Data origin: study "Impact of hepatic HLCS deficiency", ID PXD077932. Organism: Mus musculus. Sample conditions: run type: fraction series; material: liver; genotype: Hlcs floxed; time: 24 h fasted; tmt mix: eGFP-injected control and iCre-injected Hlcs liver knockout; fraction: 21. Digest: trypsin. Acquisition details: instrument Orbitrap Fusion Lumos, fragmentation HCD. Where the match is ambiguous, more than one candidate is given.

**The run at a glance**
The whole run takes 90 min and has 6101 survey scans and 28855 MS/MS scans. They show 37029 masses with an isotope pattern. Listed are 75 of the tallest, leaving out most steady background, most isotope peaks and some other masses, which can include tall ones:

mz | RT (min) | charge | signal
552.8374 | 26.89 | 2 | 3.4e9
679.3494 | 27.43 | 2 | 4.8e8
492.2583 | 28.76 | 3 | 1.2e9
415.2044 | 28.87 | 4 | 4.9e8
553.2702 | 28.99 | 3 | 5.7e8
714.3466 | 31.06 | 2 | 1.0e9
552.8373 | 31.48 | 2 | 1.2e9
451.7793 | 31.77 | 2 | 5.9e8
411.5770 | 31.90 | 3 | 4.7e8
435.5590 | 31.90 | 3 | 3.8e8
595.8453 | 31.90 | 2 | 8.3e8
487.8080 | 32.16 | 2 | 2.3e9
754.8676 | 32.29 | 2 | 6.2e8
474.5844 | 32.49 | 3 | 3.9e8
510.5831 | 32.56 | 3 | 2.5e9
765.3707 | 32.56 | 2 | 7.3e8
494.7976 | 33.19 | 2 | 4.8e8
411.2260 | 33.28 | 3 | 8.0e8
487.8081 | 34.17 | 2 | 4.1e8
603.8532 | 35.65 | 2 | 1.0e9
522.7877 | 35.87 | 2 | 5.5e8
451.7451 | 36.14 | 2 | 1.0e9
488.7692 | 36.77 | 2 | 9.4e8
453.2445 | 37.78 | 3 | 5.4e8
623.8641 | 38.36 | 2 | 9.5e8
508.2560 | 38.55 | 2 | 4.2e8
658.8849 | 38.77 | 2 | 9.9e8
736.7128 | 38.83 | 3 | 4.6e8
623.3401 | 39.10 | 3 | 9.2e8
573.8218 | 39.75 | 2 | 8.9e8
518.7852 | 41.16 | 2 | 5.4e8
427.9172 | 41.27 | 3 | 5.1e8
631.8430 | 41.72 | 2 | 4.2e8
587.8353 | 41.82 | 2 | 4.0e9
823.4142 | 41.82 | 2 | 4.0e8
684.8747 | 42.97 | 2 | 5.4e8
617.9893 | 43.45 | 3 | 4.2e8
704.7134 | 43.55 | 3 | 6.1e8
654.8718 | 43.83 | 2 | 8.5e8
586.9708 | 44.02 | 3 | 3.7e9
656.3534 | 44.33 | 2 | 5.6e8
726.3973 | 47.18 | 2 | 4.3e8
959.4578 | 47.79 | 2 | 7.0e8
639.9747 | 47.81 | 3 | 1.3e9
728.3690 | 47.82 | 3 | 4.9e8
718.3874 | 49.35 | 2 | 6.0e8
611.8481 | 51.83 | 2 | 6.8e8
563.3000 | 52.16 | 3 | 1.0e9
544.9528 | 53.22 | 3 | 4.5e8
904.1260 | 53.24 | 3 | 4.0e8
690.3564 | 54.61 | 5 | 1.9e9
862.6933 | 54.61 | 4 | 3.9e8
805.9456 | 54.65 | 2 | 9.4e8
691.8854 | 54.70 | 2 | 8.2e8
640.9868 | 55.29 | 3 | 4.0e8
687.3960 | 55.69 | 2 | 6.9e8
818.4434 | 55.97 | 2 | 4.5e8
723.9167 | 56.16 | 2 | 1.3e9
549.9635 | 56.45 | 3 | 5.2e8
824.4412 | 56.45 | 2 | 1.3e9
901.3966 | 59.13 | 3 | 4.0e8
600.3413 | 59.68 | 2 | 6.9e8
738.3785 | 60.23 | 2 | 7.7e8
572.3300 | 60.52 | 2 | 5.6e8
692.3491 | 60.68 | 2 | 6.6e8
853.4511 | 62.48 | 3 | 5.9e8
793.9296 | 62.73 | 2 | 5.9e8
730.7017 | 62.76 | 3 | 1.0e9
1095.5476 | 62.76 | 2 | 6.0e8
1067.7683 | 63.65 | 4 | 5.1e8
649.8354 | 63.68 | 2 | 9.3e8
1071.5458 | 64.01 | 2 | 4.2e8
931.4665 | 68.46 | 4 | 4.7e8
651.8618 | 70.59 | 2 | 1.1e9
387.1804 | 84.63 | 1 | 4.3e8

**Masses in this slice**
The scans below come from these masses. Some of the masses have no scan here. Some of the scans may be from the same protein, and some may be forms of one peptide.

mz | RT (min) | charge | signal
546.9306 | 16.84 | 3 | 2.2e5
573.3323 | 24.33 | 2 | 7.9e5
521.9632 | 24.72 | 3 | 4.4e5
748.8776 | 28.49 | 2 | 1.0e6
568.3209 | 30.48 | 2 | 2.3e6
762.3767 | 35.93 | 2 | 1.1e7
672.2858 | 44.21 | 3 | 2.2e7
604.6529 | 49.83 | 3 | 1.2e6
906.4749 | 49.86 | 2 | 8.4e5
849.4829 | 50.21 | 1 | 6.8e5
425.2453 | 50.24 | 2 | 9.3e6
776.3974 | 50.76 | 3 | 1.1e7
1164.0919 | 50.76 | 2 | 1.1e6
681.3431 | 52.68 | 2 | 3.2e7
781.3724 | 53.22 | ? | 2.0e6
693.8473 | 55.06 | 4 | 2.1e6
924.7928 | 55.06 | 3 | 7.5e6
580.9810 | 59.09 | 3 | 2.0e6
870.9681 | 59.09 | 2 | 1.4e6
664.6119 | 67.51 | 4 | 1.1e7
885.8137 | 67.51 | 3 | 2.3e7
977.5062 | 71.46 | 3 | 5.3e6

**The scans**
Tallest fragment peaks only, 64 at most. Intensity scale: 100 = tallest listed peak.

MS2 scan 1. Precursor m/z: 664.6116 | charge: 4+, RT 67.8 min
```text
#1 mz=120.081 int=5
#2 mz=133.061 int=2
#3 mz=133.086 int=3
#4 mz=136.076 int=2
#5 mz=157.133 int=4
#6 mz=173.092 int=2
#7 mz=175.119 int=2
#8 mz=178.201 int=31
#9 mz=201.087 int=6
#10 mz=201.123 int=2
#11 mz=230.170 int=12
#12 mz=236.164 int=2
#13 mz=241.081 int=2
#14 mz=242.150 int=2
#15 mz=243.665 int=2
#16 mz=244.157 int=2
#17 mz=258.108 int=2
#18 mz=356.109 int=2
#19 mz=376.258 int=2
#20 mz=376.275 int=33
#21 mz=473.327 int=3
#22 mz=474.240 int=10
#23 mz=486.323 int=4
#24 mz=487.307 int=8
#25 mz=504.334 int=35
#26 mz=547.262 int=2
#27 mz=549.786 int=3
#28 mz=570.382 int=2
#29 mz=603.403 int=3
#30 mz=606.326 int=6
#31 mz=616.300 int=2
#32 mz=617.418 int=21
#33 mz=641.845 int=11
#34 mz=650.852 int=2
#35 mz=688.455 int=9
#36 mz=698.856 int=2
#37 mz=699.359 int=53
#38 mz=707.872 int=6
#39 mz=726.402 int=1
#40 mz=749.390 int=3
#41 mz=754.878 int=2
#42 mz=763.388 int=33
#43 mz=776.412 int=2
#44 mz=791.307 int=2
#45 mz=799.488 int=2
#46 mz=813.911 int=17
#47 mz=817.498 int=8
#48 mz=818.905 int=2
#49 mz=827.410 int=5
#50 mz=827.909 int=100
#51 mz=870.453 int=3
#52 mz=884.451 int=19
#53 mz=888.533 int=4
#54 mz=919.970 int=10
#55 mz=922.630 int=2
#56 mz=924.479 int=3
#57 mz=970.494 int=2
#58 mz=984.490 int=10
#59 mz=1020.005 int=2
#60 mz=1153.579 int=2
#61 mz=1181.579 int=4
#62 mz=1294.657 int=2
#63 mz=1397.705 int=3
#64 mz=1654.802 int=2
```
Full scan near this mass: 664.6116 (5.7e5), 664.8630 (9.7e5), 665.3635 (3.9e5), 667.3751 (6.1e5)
Interpreted peaks:
- 376.28: y1 +K[TMT6plex]
- 504.33: y2 +Q
- 617.42: y3 +I
- 688.46: y4 +A
- 817.50: y5 +E
- 888.53: y6 +A
- 474.24: b2 +[TMT6plex]-ED
- 549.79: b7(2+)
- 606.33: b8(2+) +I
- 641.85: b9(2+) +A
- 1397.71: b10 +D
- 699.36: b10(2+)
- 763.39: b11(2+) +Q
- 1654.80: b12 +E
- 827.91: b12(2+)
- 884.45: b13(2+) +L
- 919.97: b14(2+) +A
- 984.49: b15(2+) +E
- 1020.01: b16(2+) +A
- 486.32: y2-H2O
- 487.31: y2-NH3
- 244.16: y2-NH3(2+)
- 799.49: y5-H2O
- 726.40: b4-NH3
- 754.88: b11-NH3(2+)
- 818.91: b12-H2O(2+)
- 173.09: internal AE-CO
- 201.09: internal AE
- 242.15: internal IQ
- 258.11: internal QE
- 230.17: intact tag
Leading candidate: [TMT6plex]-EDIRPEEIADQELAEAIQK[TMT6plex] (confident, 99%)
Protein: Protein DDI1 homolog 2 (Ddi2, A2ADY9)

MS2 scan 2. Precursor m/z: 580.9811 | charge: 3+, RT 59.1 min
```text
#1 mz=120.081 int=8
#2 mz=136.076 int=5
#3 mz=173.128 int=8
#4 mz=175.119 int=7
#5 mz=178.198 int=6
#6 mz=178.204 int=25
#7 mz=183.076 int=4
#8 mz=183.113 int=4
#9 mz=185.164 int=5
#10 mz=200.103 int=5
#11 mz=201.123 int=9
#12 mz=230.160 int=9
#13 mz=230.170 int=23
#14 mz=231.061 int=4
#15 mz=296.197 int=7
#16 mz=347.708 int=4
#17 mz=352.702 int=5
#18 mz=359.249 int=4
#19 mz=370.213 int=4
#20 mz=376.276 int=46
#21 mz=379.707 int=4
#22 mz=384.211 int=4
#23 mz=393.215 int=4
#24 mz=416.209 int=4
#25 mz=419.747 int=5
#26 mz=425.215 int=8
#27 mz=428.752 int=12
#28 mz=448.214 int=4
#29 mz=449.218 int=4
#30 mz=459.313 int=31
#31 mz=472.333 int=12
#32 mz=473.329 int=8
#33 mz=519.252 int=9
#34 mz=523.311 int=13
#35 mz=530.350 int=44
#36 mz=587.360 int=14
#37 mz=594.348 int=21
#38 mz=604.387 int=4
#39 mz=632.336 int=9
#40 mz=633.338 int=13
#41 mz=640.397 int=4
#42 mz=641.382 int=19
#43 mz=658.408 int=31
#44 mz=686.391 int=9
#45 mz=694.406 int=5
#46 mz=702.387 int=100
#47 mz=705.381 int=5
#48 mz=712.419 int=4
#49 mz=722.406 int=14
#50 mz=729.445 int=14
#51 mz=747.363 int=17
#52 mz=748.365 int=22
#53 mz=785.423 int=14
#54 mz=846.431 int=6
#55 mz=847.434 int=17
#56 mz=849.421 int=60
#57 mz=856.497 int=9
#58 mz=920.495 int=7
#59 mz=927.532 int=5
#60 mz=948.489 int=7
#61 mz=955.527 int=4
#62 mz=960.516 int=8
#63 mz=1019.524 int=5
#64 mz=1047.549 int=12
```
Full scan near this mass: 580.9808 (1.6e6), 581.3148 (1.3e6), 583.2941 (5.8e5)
Interpreted peaks:
- 376.28: y1 +K[TMT6plex]
- 523.31: y2 +M[Oxidation]
- 594.35: y3 +A
- 722.41: y4 +Q
- 686.39: b4
- 849.42: b5 +M[Dioxidation]
- 948.49: b6 +V
- 1019.52: b7 +A
- 359.25: y1-NH3
- 459.31: y2-CH4SO
- 530.35: y3-CH4SO
- 658.41: y4-CH4SO
- 705.38: y4-NH3
- 729.45: y5-CH4SO
- 920.50: a6
- 230.17: intact tag
Leading candidate: [TMT6plex]-LIDDM[Dioxidation]VAQAM[Oxidation]K[TMT6plex] (probable, 90%)
Protein: Isocitrate dehydrogenase [NADP] cytoplasmic (Idh1, O88844)

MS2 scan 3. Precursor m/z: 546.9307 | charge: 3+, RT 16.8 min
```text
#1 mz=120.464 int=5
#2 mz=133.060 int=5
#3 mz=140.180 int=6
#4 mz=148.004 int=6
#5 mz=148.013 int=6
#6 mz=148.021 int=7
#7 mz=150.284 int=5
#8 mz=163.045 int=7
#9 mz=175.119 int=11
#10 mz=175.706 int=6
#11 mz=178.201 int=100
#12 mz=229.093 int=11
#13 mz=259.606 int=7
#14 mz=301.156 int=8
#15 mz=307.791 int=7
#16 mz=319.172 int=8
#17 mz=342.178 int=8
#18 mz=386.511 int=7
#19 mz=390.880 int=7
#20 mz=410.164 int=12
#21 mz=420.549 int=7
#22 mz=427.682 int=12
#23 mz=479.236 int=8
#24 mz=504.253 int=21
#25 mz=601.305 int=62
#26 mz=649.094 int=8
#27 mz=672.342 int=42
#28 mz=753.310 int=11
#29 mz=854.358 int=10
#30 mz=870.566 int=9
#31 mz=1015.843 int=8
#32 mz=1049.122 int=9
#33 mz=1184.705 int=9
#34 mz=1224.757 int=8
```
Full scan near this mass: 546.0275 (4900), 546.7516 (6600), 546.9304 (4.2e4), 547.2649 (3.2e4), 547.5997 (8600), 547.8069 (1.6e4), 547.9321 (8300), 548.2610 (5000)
Interpreted peaks:
- 175.12: y1 +R
- 319.17: y3 +GS
- 504.25: y5 +NA
- 601.31: y6 +P
- 301.16: y6(2+)
- 672.34: y7 +A
- 229.09: b2 +NN
- 342.18: b3 +I
- 479.24: b4 +H
- 753.31: b6 +C[Carbamidomethyl]N
- 854.36: b7 +T
- 427.68: b7(2+)
Leading candidate: NNIHC[Carbamidomethyl]NTIAPNAGSR (confident, 99%)
Protein: Peroxisomal multifunctional enzyme type 2 (Hsd17b4, P51660)

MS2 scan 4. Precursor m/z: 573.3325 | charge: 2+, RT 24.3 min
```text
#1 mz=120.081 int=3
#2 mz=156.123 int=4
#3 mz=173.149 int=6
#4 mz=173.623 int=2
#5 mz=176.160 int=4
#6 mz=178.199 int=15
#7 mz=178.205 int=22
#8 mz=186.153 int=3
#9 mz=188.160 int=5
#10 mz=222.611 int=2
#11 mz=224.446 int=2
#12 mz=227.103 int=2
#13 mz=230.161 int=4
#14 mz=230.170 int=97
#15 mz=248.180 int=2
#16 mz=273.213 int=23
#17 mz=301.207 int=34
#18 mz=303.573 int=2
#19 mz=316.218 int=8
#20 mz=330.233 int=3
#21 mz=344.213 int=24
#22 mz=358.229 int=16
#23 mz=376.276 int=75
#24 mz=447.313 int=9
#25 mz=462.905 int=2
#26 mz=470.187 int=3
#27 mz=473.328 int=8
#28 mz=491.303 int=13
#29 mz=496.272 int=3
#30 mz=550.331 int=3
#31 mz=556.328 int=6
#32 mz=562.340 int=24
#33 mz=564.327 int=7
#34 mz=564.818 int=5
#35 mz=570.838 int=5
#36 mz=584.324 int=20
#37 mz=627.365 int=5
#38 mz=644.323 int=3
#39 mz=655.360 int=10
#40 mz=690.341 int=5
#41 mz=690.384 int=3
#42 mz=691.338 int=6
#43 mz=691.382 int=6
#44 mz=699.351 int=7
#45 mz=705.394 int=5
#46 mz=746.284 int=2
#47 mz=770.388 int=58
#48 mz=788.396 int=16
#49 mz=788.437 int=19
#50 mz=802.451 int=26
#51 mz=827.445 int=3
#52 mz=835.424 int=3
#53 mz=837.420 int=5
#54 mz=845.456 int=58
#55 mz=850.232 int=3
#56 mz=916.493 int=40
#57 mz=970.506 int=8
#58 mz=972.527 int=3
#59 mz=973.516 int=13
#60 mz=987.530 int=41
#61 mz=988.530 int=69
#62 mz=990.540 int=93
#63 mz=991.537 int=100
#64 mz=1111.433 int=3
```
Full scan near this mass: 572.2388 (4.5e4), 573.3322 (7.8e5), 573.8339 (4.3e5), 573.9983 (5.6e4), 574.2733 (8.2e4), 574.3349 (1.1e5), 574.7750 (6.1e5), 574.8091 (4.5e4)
Interpreted peaks:
- 376.28: y1 +K[TMT6plex]
- 491.30: y2 +D
- 562.34: y3 +A
- 691.38: y4 +E
- 788.44: y5 +P
- 845.46: y6 +G
- 301.21: b1 +[TMT6plex]-A
- 358.23: b2 +G
- 584.32: b4 +PE
- 655.36: b5 +A
- 770.39: b6 +D
- 827.45: y6-H2O
- 273.21: a1
- 330.23: a2
- 556.33: a4
- 627.37: a5
- 564.33: precursor-H2O(2+)
- 564.82: precursor-NH3(2+)
- 230.17: intact tag
Leading candidate: [TMT6plex]-AGPEADK[TMT6plex] (confident, 99%)
Protein: Ribosomal RNA processing protein 1 homolog A (Rrp1, P56183)

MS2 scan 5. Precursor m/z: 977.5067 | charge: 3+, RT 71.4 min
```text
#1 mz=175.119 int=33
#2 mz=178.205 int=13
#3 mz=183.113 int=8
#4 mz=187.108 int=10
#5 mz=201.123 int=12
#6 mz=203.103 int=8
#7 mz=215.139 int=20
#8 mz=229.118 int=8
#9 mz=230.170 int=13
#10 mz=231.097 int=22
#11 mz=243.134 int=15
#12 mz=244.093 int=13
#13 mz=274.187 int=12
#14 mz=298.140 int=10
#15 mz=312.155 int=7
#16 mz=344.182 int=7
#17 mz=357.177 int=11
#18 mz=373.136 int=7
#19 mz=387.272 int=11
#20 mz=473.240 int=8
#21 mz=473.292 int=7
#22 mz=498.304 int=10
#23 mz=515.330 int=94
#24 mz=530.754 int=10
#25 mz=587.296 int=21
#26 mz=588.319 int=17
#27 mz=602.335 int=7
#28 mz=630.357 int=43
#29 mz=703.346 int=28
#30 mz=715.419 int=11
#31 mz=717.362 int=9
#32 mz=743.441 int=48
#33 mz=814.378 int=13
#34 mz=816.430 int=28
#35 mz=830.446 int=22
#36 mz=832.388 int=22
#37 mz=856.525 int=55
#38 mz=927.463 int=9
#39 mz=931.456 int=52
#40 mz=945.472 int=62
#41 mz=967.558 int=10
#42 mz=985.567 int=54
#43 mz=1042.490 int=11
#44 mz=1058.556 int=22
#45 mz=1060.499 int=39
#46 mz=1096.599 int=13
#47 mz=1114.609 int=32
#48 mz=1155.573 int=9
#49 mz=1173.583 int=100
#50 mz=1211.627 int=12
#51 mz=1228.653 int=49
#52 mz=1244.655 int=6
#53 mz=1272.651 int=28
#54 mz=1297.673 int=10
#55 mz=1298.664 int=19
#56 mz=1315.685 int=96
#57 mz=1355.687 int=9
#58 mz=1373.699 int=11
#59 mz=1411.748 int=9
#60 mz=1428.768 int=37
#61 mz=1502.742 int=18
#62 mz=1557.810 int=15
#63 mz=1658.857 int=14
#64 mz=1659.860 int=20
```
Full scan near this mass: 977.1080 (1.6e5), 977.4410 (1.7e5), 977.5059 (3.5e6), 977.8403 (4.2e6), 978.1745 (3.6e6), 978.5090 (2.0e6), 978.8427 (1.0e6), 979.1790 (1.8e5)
Interpreted peaks:
- 175.12: y1 +R
- 274.19: y2 +V
- 387.27: y3 +L
- 515.33: y4 +Q
- 630.36: y5 +D
- 743.44: y6 +L
- 856.53: y7 +L
- 985.57: y8 +E
- 1114.61: y9 +E
- 1228.65: y10 +N
- 1315.69: y11 +S
- 1428.77: y12 +L
- 1557.81: y13 +E
- 1658.86: y14 +T
- 243.13: b2 +LE
- 715.42: b4 +DK[TMT6plex]
- 830.45: b5 +D
- 945.47: b6 +D
- 473.24: b6(2+)
- 1058.56: b7 +L
- 1173.58: b8 +D
- 587.30: b8(2+)
- 1272.65: b9 +V
- 1373.70: b10 +T
- 1502.74: b11 +E
- 498.30: y4-NH3
- 967.56: y8-H2O
- 1096.60: y9-H2O
- 1211.63: y10-NH3
- 1297.67: y11-H2O
- 1298.66: y11-NH3
- 1411.75: y12-NH3
- 927.46: b6-H2O
- 1155.57: b8-H2O
- 1355.69: b10-H2O
- 215.14: a2
- 1244.66: a9
- 183.11: internal VT-H2O
- 201.12: internal VT
- 203.10: internal TE-CO
- 229.12: internal DL
- 231.10: internal TE
- 244.09: internal NE
- 344.18: internal TEL
- 357.18: internal LDQ
- 373.14: internal NEE
- 473.29: internal DK[TMT6plex]
- 588.32: internal DK[TMT6plex]D
- 602.34: internal EDK[TMT6plex]
- 703.35: internal DK[TMT6plex]DD
- 717.36: internal EDK[TMT6plex]D
- 230.17: intact tag
- 1659.86: y14 iso1
Leading candidate: LEDK[TMT6plex]DDLDVTELSNEELLDQLVR (confident, 99%)
Protein: Lamina-associated polypeptide 2, isoforms alpha/zeta (Tmpo, Q61033)

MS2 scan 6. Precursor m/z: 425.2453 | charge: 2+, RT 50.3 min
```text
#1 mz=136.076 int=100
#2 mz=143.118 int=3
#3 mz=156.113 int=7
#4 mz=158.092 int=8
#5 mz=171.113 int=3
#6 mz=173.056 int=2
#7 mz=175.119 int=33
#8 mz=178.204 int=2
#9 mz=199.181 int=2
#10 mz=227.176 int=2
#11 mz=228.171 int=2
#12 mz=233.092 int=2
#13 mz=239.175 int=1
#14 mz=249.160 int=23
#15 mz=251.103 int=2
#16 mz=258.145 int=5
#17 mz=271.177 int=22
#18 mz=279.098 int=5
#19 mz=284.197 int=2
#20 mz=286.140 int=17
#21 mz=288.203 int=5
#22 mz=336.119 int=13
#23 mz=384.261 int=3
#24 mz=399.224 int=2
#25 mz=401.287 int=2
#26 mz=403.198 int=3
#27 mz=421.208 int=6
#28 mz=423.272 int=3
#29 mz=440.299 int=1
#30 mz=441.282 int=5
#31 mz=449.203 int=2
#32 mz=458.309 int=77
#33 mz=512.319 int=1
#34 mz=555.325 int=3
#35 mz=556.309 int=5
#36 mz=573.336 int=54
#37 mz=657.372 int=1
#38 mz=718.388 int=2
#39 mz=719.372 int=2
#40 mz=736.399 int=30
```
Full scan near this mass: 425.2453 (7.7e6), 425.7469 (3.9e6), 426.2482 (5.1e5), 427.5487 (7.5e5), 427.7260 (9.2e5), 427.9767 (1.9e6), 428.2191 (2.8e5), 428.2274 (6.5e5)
Interpreted peaks:
- 175.12: y1 +R
- 288.20: y2 +L
- 401.29: y3 +L
- 458.31: y4 +G
- 573.34: y5 +D
- 736.40: y6 +Y
- 449.20: b4
- 158.09: y1-NH3
- 271.18: y2-NH3
- 384.26: y3-NH3
- 440.30: y4-H2O
- 441.28: y4-NH3
- 555.33: y5-H2O
- 556.31: y5-NH3
- 718.39: y6-H2O
- 719.37: y6-NH3
- 249.16: a2
- 421.21: a4
- 143.12: internal GL-CO
- 171.11: internal GL
- 173.06: internal DG
- 199.18: internal LL-CO
- 227.18: internal LL
- 251.10: internal YD-CO
- 279.10: internal YD
- 284.20: internal GLL
- 286.14: internal DGL
- 336.12: internal YDG
- 399.22: internal DGLL
- 136.08: immonium Y
Leading candidate: LYDGLLR (confident, 99%)
Protein: Glycogen [starch] synthase, liver (Gys2, Q8VCB3)

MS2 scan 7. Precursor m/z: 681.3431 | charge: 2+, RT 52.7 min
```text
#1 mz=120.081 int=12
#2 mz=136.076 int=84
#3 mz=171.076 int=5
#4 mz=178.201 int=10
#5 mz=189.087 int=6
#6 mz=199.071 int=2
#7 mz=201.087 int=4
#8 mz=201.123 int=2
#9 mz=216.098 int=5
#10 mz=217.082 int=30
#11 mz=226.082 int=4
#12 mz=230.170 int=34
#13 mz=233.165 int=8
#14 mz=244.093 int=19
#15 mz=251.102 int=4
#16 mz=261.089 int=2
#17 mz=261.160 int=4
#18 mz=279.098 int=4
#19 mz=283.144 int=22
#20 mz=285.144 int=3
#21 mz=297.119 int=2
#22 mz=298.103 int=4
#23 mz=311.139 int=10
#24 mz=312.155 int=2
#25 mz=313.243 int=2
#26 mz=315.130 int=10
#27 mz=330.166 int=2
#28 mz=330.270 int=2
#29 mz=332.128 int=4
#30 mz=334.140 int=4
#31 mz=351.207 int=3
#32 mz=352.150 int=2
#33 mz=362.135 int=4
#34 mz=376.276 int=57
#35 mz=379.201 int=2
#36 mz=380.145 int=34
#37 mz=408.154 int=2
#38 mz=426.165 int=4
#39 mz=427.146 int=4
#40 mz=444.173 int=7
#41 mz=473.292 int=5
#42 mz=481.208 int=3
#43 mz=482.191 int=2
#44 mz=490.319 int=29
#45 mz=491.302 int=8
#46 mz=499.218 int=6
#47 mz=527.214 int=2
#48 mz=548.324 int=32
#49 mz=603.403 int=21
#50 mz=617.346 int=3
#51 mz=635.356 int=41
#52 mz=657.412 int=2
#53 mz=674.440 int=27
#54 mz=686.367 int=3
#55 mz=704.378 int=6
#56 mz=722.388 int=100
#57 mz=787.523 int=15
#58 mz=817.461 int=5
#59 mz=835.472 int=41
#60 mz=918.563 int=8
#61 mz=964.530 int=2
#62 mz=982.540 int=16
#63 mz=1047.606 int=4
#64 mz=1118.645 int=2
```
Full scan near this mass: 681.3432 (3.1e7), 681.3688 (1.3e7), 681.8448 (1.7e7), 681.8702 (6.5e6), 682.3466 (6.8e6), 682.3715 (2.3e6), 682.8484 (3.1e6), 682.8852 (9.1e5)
Interpreted peaks:
- 376.28: y1 +K[TMT6plex]
- 491.30: y2 +D
- 548.32: y3 +G
- 635.36: y4 +S
- 722.39: y5 +S
- 835.47: y6 +L
- 982.54: y7 +F
- 217.08: b2 +TD
- 380.15: b3 +Y
- 527.21: b4 +F
- 473.29: y2-H2O
- 617.35: y4-H2O
- 704.38: y5-H2O
- 817.46: y6-H2O
- 964.53: y7-H2O
- 199.07: b2-H2O
- 362.14: b3-H2O
- 189.09: a2
- 352.15: a3
- 499.22: a4
- 201.12: internal LS
- 233.17: internal FL-CO
- 251.10: internal DY-CO
- 261.16: internal FL
- 279.10: internal DY
- 283.14: internal YF-CO
- 311.14: internal YF
- 426.17: internal DYF
- 120.08: immonium F
- 136.08: immonium Y
- 230.17: intact tag
Leading candidate: TDYFLSSGDK[TMT6plex] (confident, 99%)
Protein: Phytanoyl-CoA dioxygenase domain-containing protein 1 (Phyhd1, Q9DB26)

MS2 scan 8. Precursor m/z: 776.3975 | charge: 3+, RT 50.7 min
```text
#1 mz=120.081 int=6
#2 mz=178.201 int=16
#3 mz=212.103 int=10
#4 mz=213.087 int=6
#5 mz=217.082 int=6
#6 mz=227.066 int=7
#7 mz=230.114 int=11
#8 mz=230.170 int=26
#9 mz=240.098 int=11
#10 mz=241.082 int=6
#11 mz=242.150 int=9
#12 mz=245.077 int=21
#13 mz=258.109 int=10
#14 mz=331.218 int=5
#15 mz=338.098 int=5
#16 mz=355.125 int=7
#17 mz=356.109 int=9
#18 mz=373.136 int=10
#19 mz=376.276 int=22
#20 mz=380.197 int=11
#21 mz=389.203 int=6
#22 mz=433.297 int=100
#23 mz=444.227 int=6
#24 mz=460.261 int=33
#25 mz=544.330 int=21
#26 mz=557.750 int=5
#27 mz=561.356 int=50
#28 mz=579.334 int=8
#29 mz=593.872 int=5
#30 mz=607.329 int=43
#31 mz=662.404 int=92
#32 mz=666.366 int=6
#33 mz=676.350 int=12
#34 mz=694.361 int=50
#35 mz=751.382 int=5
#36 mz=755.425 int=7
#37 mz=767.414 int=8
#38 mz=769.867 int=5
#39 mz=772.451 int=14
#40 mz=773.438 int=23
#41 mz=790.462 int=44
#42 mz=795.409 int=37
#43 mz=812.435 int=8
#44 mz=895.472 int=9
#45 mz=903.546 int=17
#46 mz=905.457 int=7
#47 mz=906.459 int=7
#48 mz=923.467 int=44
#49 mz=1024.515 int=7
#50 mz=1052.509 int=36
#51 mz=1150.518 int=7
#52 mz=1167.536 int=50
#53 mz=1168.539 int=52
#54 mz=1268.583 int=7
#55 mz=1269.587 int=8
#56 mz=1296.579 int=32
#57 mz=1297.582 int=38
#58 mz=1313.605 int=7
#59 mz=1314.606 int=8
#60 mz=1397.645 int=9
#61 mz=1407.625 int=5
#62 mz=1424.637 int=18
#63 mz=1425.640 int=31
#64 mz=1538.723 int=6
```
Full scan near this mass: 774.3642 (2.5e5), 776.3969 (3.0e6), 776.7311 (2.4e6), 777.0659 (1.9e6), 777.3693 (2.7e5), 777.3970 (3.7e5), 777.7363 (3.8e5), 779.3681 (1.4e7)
Interpreted peaks:
- 376.28: y1 +K[TMT6plex]
- 433.30: y2 +G
- 561.36: y3 +Q
- 662.40: y4 +T
- 790.46: y5 +Q
- 903.55: y6 +L
- 331.22: b1 +[TMT6plex]-T
- 460.26: b2 +E
- 607.33: b3 +F
- 694.36: b4 +S
- 795.41: b5 +T
- 923.47: b6 +Q
- 1052.51: b7 +E
- 1167.54: b8 +D
- 1296.58: b9 +E
- 1424.64: b10 +Q
- 544.33: y3-NH3
- 772.45: y5-H2O
- 773.44: y5-NH3
- 676.35: b4-H2O
- 905.46: b6-H2O
- 1150.52: b8-NH3
- 579.33: a3
- 666.37: a4
- 767.41: a5
- 895.47: a6
- 1024.52: a7
- 1268.58: a9
- 212.10: internal TQ-H2O
- 217.08: internal ED-CO
- 227.07: internal ED-H2O
- 230.11: internal TQ
- 240.10: internal QE-H2O
- 242.15: internal QL
- 245.08: internal ED
- 258.11: internal QE
- 355.13: internal QED-H2O
- 373.14: internal QED
- 120.08: immonium F
- 230.17: intact tag
- 906.46: b6-H2O iso1
- 1168.54: b8 iso1
- 1269.59: a9 iso1
- 1297.58: b9 iso1
- 1425.64: b10 iso1
Leading candidate: [TMT6plex]-TEFSTQEDEQLQTQGK[TMT6plex] (confident, 99%)
Protein: Phytanoyl-CoA dioxygenase domain-containing protein 1 (Phyhd1, Q9DB26)

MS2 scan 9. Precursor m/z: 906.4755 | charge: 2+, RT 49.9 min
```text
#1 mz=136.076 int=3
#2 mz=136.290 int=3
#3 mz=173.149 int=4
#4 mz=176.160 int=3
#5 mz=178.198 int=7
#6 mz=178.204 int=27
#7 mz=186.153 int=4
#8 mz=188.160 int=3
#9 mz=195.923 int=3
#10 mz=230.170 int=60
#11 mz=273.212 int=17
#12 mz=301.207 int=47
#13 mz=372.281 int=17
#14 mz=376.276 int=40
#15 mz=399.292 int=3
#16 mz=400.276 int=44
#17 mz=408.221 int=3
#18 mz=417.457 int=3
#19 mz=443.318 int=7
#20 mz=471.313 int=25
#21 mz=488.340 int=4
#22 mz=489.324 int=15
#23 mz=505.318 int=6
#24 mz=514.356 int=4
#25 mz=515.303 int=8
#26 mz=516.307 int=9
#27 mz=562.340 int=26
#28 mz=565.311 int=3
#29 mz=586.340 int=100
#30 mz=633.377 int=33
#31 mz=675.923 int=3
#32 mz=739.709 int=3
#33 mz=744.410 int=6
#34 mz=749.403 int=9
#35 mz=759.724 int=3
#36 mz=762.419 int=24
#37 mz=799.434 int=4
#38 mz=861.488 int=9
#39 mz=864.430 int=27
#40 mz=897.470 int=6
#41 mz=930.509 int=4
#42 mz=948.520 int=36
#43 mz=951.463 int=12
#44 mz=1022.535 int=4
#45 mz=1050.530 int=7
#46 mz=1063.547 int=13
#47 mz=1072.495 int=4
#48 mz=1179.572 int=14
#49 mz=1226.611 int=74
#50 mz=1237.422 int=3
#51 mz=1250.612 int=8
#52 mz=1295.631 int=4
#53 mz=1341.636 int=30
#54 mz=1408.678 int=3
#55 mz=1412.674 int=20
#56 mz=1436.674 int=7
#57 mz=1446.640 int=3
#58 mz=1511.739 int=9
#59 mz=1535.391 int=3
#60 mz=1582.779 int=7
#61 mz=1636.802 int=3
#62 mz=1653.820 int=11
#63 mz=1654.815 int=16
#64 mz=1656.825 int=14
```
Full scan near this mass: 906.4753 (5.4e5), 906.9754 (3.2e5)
Interpreted peaks:
- 376.28: y1 +K[TMT6plex]
- 505.32: y2 +E
- 562.34: y3 +G
- 633.38: y4 +A
- 762.42: y5 +E
- 861.49: y6 +V
- 948.52: y7 +S
- 1063.55: y8 +D
- 1226.61: y9 +Y
- 1341.64: y10 +N[Deamidated]
- 1412.67: y11 +A
- 1511.74: y12 +V
- 301.21: b1 +[TMT6plex]-A
- 400.28: b2 +V
- 471.31: b3 +A
- 586.34: b4 +N[Deamidated]
- 749.40: b5 +Y
- 864.43: b6 +D
- 951.46: b7 +S
- 1050.53: b8 +V
- 1179.57: b9 +E
- 1250.61: b10 +A
- 1436.67: b12 +GE
- 744.41: y5-H2O
- 930.51: y7-H2O
- 273.21: a1
- 372.28: a2
- 443.32: a3
- 1022.54: a8
- 1408.68: a12
- 897.47: precursor-H2O(2+)
- 136.08: immonium Y
- 230.17: intact tag
Leading candidate: [TMT6plex]-AVAN[Deamidated]YDSVEAGEK[TMT6plex] (confident, 99%)
Protein: Peroxisomal multifunctional enzyme type 2 (Hsd17b4, P51660)

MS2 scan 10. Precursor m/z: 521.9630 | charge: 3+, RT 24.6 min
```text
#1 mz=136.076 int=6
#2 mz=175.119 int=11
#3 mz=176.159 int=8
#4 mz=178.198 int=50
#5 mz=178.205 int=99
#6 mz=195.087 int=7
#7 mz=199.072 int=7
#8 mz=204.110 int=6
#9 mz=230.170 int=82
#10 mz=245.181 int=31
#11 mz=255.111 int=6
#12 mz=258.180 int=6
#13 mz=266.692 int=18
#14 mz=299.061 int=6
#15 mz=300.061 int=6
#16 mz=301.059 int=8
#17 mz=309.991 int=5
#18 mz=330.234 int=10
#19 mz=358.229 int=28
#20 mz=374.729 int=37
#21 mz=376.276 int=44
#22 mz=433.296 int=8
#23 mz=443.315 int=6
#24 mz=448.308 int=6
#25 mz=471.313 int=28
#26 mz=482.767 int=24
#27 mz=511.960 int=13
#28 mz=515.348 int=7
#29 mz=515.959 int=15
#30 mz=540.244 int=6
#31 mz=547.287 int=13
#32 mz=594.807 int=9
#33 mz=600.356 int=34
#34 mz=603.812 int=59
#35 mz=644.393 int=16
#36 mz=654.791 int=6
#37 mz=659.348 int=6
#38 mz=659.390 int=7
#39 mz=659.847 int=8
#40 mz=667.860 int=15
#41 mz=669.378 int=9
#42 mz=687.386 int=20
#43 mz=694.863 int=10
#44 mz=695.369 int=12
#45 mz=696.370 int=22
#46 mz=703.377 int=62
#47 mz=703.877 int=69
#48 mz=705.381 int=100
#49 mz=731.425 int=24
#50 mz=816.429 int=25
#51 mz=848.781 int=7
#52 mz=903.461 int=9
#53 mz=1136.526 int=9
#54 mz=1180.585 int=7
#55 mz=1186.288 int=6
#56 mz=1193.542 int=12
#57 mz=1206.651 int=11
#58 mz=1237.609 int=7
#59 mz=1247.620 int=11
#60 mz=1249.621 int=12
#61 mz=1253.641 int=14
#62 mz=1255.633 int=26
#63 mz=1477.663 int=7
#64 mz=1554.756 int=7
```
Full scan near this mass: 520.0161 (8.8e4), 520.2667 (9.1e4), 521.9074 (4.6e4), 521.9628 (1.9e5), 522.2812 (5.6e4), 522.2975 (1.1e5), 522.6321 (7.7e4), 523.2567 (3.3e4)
Interpreted peaks:
- 376.28: y1 +K[TMT6plex]
- 266.69: y2(2+) +R
- 374.73: y4(2+) +SE
- 482.77: y6(2+) +SE
- 547.29: y7(2+) +E
- 1206.65: y8 +I
- 358.23: b1 +[TMT6plex]-Q
- 471.31: b2 +I
- 600.36: b3 +E
- 687.39: b4 +S
- 816.43: b5 +E
- 903.46: b6 +S
- 594.81: b8(2+) +ER
- 515.35: y2-NH3
- 258.18: y2-NH3(2+)
- 644.39: y3-NH3
- 731.43: y4-NH3
- 669.38: b4-H2O
- 330.23: a1
- 443.32: a2
- 659.39: a4
- 515.96: precursor-H2O(3+)
- 230.17: intact tag
Leading candidate: [TMT6plex]-QIESESERK[TMT6plex] (confident, 99%)
Protein: Mitogen-activated protein kinase kinase kinase 7 (Map3k7, Q62073)

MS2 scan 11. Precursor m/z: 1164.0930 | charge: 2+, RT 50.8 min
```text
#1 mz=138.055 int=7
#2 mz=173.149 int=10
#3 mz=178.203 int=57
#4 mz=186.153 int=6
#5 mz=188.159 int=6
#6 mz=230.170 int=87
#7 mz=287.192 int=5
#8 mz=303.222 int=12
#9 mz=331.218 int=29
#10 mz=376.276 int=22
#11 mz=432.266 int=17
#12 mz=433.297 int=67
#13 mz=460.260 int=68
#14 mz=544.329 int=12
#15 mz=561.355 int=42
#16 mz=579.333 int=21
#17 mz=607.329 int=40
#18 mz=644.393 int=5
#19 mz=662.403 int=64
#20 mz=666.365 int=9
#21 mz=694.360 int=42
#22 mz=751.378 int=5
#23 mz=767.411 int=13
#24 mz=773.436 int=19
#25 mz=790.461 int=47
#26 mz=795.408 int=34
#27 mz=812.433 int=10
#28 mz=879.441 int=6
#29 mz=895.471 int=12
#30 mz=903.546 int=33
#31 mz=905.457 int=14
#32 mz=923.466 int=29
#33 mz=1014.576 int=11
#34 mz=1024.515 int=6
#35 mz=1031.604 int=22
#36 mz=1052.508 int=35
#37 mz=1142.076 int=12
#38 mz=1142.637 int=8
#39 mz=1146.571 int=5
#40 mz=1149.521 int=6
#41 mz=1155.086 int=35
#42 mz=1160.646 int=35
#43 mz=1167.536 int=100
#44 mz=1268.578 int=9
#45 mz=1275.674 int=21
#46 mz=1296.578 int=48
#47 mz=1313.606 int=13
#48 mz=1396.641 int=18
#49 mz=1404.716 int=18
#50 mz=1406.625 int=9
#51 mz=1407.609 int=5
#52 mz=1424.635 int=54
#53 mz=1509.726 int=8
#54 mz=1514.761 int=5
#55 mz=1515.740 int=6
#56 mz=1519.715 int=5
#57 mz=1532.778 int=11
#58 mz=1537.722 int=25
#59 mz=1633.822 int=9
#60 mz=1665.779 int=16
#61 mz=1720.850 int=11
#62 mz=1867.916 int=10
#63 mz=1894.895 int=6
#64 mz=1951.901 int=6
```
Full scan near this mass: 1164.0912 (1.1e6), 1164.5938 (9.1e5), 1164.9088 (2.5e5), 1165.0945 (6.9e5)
Same neutral mass as scan 8, at another charge and at about the same time. The peaks in common include scan 8's b9, b10, y1, y2, y3, y4, y5 and y6.
Interpreted peaks:
- 376.28: y1 +K[TMT6plex]
- 433.30: y2 +G
- 561.36: y3 +Q
- 662.40: y4 +T
- 790.46: y5 +Q
- 903.55: y6 +L
- 1031.60: y7 +Q
- 1160.65: y8 +E
- 1275.67: y9 +D
- 1404.72: y10 +E
- 1532.78: y11 +Q
- 1633.82: y12 +T
- 1720.85: y13 +S
- 1867.92: y14 +F
- 331.22: b1 +[TMT6plex]-T
- 460.26: b2 +E
- 607.33: b3 +F
- 694.36: b4 +S
- 795.41: b5 +T
- 923.47: b6 +Q
- 1052.51: b7 +E
- 1167.54: b8 +D
- 1296.58: b9 +E
- 1424.64: b10 +Q
- 1537.72: b11 +L
- 1665.78: b12 +Q
- 1894.90: b14 +TQ
- 1951.90: b15 +G
- 544.33: y3-NH3
- 644.39: y4-H2O
- 773.44: y5-NH3
- 1014.58: y7-NH3
- 1142.64: y8-H2O
- 1514.76: y11-H2O
- 1515.74: y11-NH3
- 905.46: b6-H2O
- 1149.52: b8-H2O
- 1406.63: b10-H2O
- 1407.61: b10-NH3
- 1519.72: b11-H2O
- 303.22: a1
- 432.27: a2
- 579.33: a3
- 666.37: a4
- 767.41: a5
- 895.47: a6
- 1024.52: a7
- 1268.58: a9
- 1396.64: a10
- 1509.73: a11
- 1155.09: precursor-H2O(2+)
- 230.17: intact tag
Leading candidate: [TMT6plex]-TEFSTQEDEQLQTQGK[TMT6plex] (confident, 99%)
Protein: Phytanoyl-CoA dioxygenase domain-containing protein 1 (Phyhd1, Q9DB26)

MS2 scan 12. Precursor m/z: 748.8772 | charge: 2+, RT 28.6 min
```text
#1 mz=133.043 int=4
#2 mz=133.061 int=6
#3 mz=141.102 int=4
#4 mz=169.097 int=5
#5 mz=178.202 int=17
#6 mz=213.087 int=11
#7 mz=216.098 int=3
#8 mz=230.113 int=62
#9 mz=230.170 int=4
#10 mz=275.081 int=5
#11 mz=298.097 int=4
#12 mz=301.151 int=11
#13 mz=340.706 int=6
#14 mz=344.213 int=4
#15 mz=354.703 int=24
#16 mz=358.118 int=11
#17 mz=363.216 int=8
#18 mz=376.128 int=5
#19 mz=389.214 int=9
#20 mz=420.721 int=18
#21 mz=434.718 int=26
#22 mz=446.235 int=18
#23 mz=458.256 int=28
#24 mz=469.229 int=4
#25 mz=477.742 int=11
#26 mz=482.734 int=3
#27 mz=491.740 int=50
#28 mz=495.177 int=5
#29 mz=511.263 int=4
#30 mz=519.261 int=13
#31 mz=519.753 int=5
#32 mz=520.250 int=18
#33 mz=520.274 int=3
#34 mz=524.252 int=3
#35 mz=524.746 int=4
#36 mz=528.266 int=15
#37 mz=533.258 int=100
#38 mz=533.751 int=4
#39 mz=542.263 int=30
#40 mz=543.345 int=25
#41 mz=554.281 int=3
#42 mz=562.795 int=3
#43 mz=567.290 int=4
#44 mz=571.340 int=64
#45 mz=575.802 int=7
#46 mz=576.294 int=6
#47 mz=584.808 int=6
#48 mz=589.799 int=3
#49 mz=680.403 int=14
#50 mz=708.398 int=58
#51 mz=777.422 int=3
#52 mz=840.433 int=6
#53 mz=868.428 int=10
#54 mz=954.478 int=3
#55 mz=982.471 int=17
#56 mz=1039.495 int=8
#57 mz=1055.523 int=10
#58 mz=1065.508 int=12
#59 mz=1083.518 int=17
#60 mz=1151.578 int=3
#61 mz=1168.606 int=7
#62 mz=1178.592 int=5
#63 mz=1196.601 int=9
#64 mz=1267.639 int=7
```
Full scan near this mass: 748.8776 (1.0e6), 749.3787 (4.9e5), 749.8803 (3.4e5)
Interpreted peaks:
- 133.06: y1 +N
- 230.11: y2 +P
- 301.15: y3 +A
- 1039.50: y9
- 520.25: y9(2+)
- 344.21: b1 +[TMT6plex]-N
- 458.26: b2 +N
- 571.34: b3 +I
- 708.40: b4 +H
- 868.43: b5 +C[Carbamidomethyl]
- 434.72: b5(2+)
- 982.47: b6 +N
- 491.74: b6(2+)
- 1083.52: b7 +T
- 542.26: b7(2+)
- 1196.60: b8 +I
- 1267.64: b9 +A
- 213.09: y2-NH3
- 482.73: b6-H2O(2+)
- 1065.51: b7-H2O
- 533.26: b7-H2O(2+)
- 533.75: b7-NH3(2+)
- 1178.59: b8-H2O
- 589.80: b8-H2O(2+)
- 543.35: a3
- 680.40: a4
- 840.43: a5
- 954.48: a6
- 1055.52: a7
- 1168.61: a8
- 141.10: internal AP-CO
- 169.10: internal AP
- 216.10: internal NT
- 275.08: internal C[Carbamidomethyl]N
- 298.10: internal HC[Carbamidomethyl]
- 358.12: internal C[Carbamidomethyl]NT-H2O
- 376.13: internal C[Carbamidomethyl]NT
- 133.04: immonium C(cam)
- 230.17: intact tag
Leading candidate: [TMT6plex]-NNIHC[Carbamidomethyl]NTIAPN (confident, 99%)
Protein: Peroxisomal multifunctional enzyme type 2 (Hsd17b4, P51660)

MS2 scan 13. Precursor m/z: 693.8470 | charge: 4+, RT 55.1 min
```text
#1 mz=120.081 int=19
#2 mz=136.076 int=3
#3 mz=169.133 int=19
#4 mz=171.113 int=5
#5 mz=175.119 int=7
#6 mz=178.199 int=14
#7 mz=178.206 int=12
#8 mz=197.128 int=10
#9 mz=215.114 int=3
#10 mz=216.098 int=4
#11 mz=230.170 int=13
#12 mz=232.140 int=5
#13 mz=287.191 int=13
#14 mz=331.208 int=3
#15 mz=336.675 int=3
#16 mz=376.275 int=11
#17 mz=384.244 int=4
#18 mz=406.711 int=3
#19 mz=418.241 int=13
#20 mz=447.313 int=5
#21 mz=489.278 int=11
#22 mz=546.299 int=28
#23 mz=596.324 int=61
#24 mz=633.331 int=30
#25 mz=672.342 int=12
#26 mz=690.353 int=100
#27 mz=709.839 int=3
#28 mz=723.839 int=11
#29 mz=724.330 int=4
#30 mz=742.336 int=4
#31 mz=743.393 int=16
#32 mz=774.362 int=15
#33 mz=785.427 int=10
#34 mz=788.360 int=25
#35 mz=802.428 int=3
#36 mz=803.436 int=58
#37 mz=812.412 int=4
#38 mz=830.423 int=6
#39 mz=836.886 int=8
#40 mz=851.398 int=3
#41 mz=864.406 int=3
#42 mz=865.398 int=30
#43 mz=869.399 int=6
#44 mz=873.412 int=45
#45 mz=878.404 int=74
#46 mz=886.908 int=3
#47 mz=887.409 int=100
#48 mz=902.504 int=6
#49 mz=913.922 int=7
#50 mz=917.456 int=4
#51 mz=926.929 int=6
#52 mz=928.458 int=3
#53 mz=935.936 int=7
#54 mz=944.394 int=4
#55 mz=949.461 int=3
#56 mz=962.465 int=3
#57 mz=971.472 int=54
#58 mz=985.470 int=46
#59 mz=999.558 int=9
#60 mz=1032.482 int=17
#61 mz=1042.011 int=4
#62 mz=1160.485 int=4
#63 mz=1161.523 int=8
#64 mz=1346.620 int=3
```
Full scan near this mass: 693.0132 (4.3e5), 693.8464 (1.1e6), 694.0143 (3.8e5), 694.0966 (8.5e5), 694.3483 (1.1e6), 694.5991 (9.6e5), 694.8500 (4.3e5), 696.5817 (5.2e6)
Interpreted peaks:
- 175.12: y1 +R
- 232.14: y2 +G
- 331.21: y3 +V
- 418.24: y4 +S
- 489.28: y5 +A
- 546.30: y6 +G
- 633.33: y7 +S
- 690.35: y8 +G
- 803.44: y9 +L
- 902.50: y10 +V
- 999.56: y11 +P
- 928.46: y18(2+)
- 287.19: b1 +[TMT6plex]-G
- 384.24: b2 +P
- 596.32: b4 +PD
- 743.39: b5 +F
- 830.42: b6 +S
- 917.46: b7 +S
- 1032.48: b8 +D
- 1161.52: b9 +E
- 723.84: b11(2+) +ER
- 788.36: b12(2+) +E
- 836.89: b13(2+) +P
- 887.41: b14(2+) +T
- 935.94: b15(2+) +P
- 985.47: b16(2+) +V
- 1042.01: b17(2+) +L
- 215.11: y2-NH3
- 672.34: y8-H2O
- 336.68: y8-H2O(2+)
- 785.43: y9-H2O
- 812.41: b6-H2O
- 878.40: b14-H2O(2+)
- 926.93: b15-H2O(2+)
- 802.43: a6
- 169.13: internal PV-CO
- 171.11: internal LG
- 197.13: internal PV
- 216.10: internal SGA
- 120.08: immonium F
- 230.17: intact tag
Leading candidate: [TMT6plex]-GPPDFSSDEEREPTPVLGSGASVGR (confident, 99%)
Protein: Lamina-associated polypeptide 2, isoforms alpha/zeta (Tmpo, Q61033)

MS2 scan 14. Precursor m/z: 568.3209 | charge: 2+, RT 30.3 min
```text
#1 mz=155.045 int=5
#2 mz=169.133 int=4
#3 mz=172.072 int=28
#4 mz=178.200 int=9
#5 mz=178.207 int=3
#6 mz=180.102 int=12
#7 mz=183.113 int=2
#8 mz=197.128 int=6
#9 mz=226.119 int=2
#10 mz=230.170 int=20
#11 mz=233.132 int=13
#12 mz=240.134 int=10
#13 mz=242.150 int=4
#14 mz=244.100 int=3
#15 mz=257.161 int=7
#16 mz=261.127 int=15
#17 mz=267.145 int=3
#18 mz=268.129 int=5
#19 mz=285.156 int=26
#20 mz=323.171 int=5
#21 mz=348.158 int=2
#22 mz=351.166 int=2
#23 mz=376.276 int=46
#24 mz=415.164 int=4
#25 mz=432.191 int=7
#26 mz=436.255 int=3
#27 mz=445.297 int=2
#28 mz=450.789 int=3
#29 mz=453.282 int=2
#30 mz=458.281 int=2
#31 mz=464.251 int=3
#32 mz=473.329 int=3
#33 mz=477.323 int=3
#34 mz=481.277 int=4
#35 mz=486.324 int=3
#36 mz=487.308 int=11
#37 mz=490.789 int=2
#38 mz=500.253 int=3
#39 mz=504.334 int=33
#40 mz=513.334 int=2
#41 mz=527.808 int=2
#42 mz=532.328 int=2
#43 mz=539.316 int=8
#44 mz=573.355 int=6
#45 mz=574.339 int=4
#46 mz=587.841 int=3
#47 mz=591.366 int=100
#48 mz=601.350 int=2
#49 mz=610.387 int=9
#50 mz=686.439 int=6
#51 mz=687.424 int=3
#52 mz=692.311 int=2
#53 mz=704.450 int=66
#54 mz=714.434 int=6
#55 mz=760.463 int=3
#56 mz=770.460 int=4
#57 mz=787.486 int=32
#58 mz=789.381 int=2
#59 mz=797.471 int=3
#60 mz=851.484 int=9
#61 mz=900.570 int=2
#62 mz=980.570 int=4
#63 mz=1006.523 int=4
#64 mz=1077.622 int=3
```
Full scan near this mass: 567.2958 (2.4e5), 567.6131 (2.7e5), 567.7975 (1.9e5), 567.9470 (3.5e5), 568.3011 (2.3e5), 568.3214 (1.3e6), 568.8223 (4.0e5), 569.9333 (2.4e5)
Interpreted peaks:
- 376.28: y1 +K[TMT6plex]
- 504.33: y2 +Q
- 591.37: y3 +S
- 704.45: y4 +L
- 851.48: y5 +M[Oxidation]
- 172.07: b2 +GN
- 285.16: b3 +I
- 432.19: b4 +M[Oxidation]
- 486.32: y2-H2O
- 487.31: y2-NH3
- 573.36: y3-H2O
- 574.34: y3-NH3
- 686.44: y4-H2O
- 687.42: y4-NH3
- 787.49: y5-CH4SO
- 900.57: y6-CH4SO
- 155.05: b2-NH3
- 267.15: b3-H2O
- 268.13: b3-NH3
- 415.16: b4-NH3
- 481.28: b5-CH4SO
- 257.16: a3
- 233.13: internal IM[Oxidation]-CO
- 261.13: internal IM[Oxidation]
- 348.16: internal M[Oxidation]LS
- 230.17: intact tag
Leading candidate: GNIM[Oxidation]LSQK[TMT6plex] (confident, 99%)
Protein: Peroxisomal multifunctional enzyme type 2 (Hsd17b4, P51660)

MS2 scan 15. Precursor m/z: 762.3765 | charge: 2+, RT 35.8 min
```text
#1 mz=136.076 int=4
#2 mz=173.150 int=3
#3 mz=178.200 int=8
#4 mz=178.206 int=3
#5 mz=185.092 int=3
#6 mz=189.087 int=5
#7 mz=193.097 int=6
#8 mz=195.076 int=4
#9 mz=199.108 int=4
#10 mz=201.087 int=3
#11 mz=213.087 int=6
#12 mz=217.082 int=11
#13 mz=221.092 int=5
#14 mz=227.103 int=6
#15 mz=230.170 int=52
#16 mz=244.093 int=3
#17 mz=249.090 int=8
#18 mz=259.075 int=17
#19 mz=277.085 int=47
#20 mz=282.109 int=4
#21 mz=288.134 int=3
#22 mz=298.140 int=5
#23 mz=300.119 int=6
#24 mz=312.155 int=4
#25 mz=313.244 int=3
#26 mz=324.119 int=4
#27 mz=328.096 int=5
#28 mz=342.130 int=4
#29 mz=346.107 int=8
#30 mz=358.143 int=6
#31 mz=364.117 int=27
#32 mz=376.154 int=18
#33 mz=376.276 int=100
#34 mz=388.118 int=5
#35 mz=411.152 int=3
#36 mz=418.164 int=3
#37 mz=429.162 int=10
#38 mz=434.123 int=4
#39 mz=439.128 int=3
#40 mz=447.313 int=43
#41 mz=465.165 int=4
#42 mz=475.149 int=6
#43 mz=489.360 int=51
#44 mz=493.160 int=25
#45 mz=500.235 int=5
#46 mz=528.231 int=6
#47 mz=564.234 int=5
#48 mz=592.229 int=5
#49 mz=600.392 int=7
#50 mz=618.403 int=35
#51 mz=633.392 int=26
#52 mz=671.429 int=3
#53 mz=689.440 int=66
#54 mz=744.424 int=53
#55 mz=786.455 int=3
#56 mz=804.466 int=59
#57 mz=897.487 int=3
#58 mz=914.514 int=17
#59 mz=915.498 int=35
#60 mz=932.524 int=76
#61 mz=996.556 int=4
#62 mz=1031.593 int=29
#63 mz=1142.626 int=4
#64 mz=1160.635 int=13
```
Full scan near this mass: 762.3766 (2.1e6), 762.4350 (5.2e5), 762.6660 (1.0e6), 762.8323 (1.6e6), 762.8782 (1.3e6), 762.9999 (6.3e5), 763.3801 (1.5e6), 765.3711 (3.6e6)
Interpreted peaks: no ion series assigned
Leading candidate: no peptide assigned

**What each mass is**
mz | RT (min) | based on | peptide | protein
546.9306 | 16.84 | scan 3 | NNIHC[Carbamidomethyl]NTIAPNAGSR | Hsd17b4
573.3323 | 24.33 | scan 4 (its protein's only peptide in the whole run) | [TMT6plex]-AGPEADK[TMT6plex] | Rrp1 (rests on one peptide)
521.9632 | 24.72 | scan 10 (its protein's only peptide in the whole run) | [TMT6plex]-QIESESERK[TMT6plex] | Map3k7 (rests on one peptide)
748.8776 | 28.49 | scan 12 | [TMT6plex]-NNIHC[Carbamidomethyl]NTIAPN | Hsd17b4
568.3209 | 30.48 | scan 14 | GNIM[Oxidation]LSQK[TMT6plex] | Hsd17b4
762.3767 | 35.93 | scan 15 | unassigned | -
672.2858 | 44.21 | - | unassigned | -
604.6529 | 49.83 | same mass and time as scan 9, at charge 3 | [TMT6plex]-AVAN[Deamidated]YDSVEAGEK[TMT6plex] | Hsd17b4
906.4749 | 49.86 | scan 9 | [TMT6plex]-AVAN[Deamidated]YDSVEAGEK[TMT6plex] | Hsd17b4
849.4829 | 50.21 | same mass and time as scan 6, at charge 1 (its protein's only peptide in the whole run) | LYDGLLR | Gys2 (rests on one peptide)
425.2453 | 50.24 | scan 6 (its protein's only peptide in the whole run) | LYDGLLR | Gys2 (rests on one peptide)
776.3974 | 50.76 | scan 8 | [TMT6plex]-TEFSTQEDEQLQTQGK[TMT6plex] | Phyhd1
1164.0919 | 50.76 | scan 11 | [TMT6plex]-TEFSTQEDEQLQTQGK[TMT6plex] | Phyhd1
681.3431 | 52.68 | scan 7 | TDYFLSSGDK[TMT6plex] | Phyhd1
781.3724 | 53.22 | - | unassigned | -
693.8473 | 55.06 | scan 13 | [TMT6plex]-GPPDFSSDEEREPTPVLGSGASVGR | Tmpo
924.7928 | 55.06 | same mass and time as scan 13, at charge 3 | [TMT6plex]-GPPDFSSDEEREPTPVLGSGASVGR | Tmpo
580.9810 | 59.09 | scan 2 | [TMT6plex]-LIDDM[Dioxidation]VAQAM[Oxidation]K[TMT6plex] | Idh1
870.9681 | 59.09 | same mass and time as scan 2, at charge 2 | [TMT6plex]-LIDDM[Dioxidation]VAQAM[Oxidation]K[TMT6plex] | Idh1
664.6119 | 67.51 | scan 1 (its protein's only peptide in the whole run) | [TMT6plex]-EDIRPEEIADQELAEAIQK[TMT6plex] | Ddi2 (rests on one peptide)
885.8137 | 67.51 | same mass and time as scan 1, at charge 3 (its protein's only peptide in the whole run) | [TMT6plex]-EDIRPEEIADQELAEAIQK[TMT6plex] | Ddi2 (rests on one peptide)
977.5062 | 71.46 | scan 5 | LEDK[TMT6plex]DDLDVTELSNEELLDQLVR | Tmpo

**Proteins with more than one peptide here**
- Scans 3, 9, 12 and 14: 4 peptides of Peroxisomal multifunctional enzyme type 2 (Hsd17b4, P51660). These scans cover residues 69-81, 185-199 and 717-724 of its 735 residues.
- Scans 5 and 13: 2 peptides of Lamina-associated polypeptide 2, isoforms alpha/zeta (Tmpo, Q61033). These scans cover residues 61-85 and 103-125 of its 693 residues.
- Scans 7, 8 and 11: 2 peptides of Phytanoyl-CoA dioxygenase domain-containing protein 1 (Phyhd1, Q9DB26). These scans cover residues 51-76 of its 291 residues.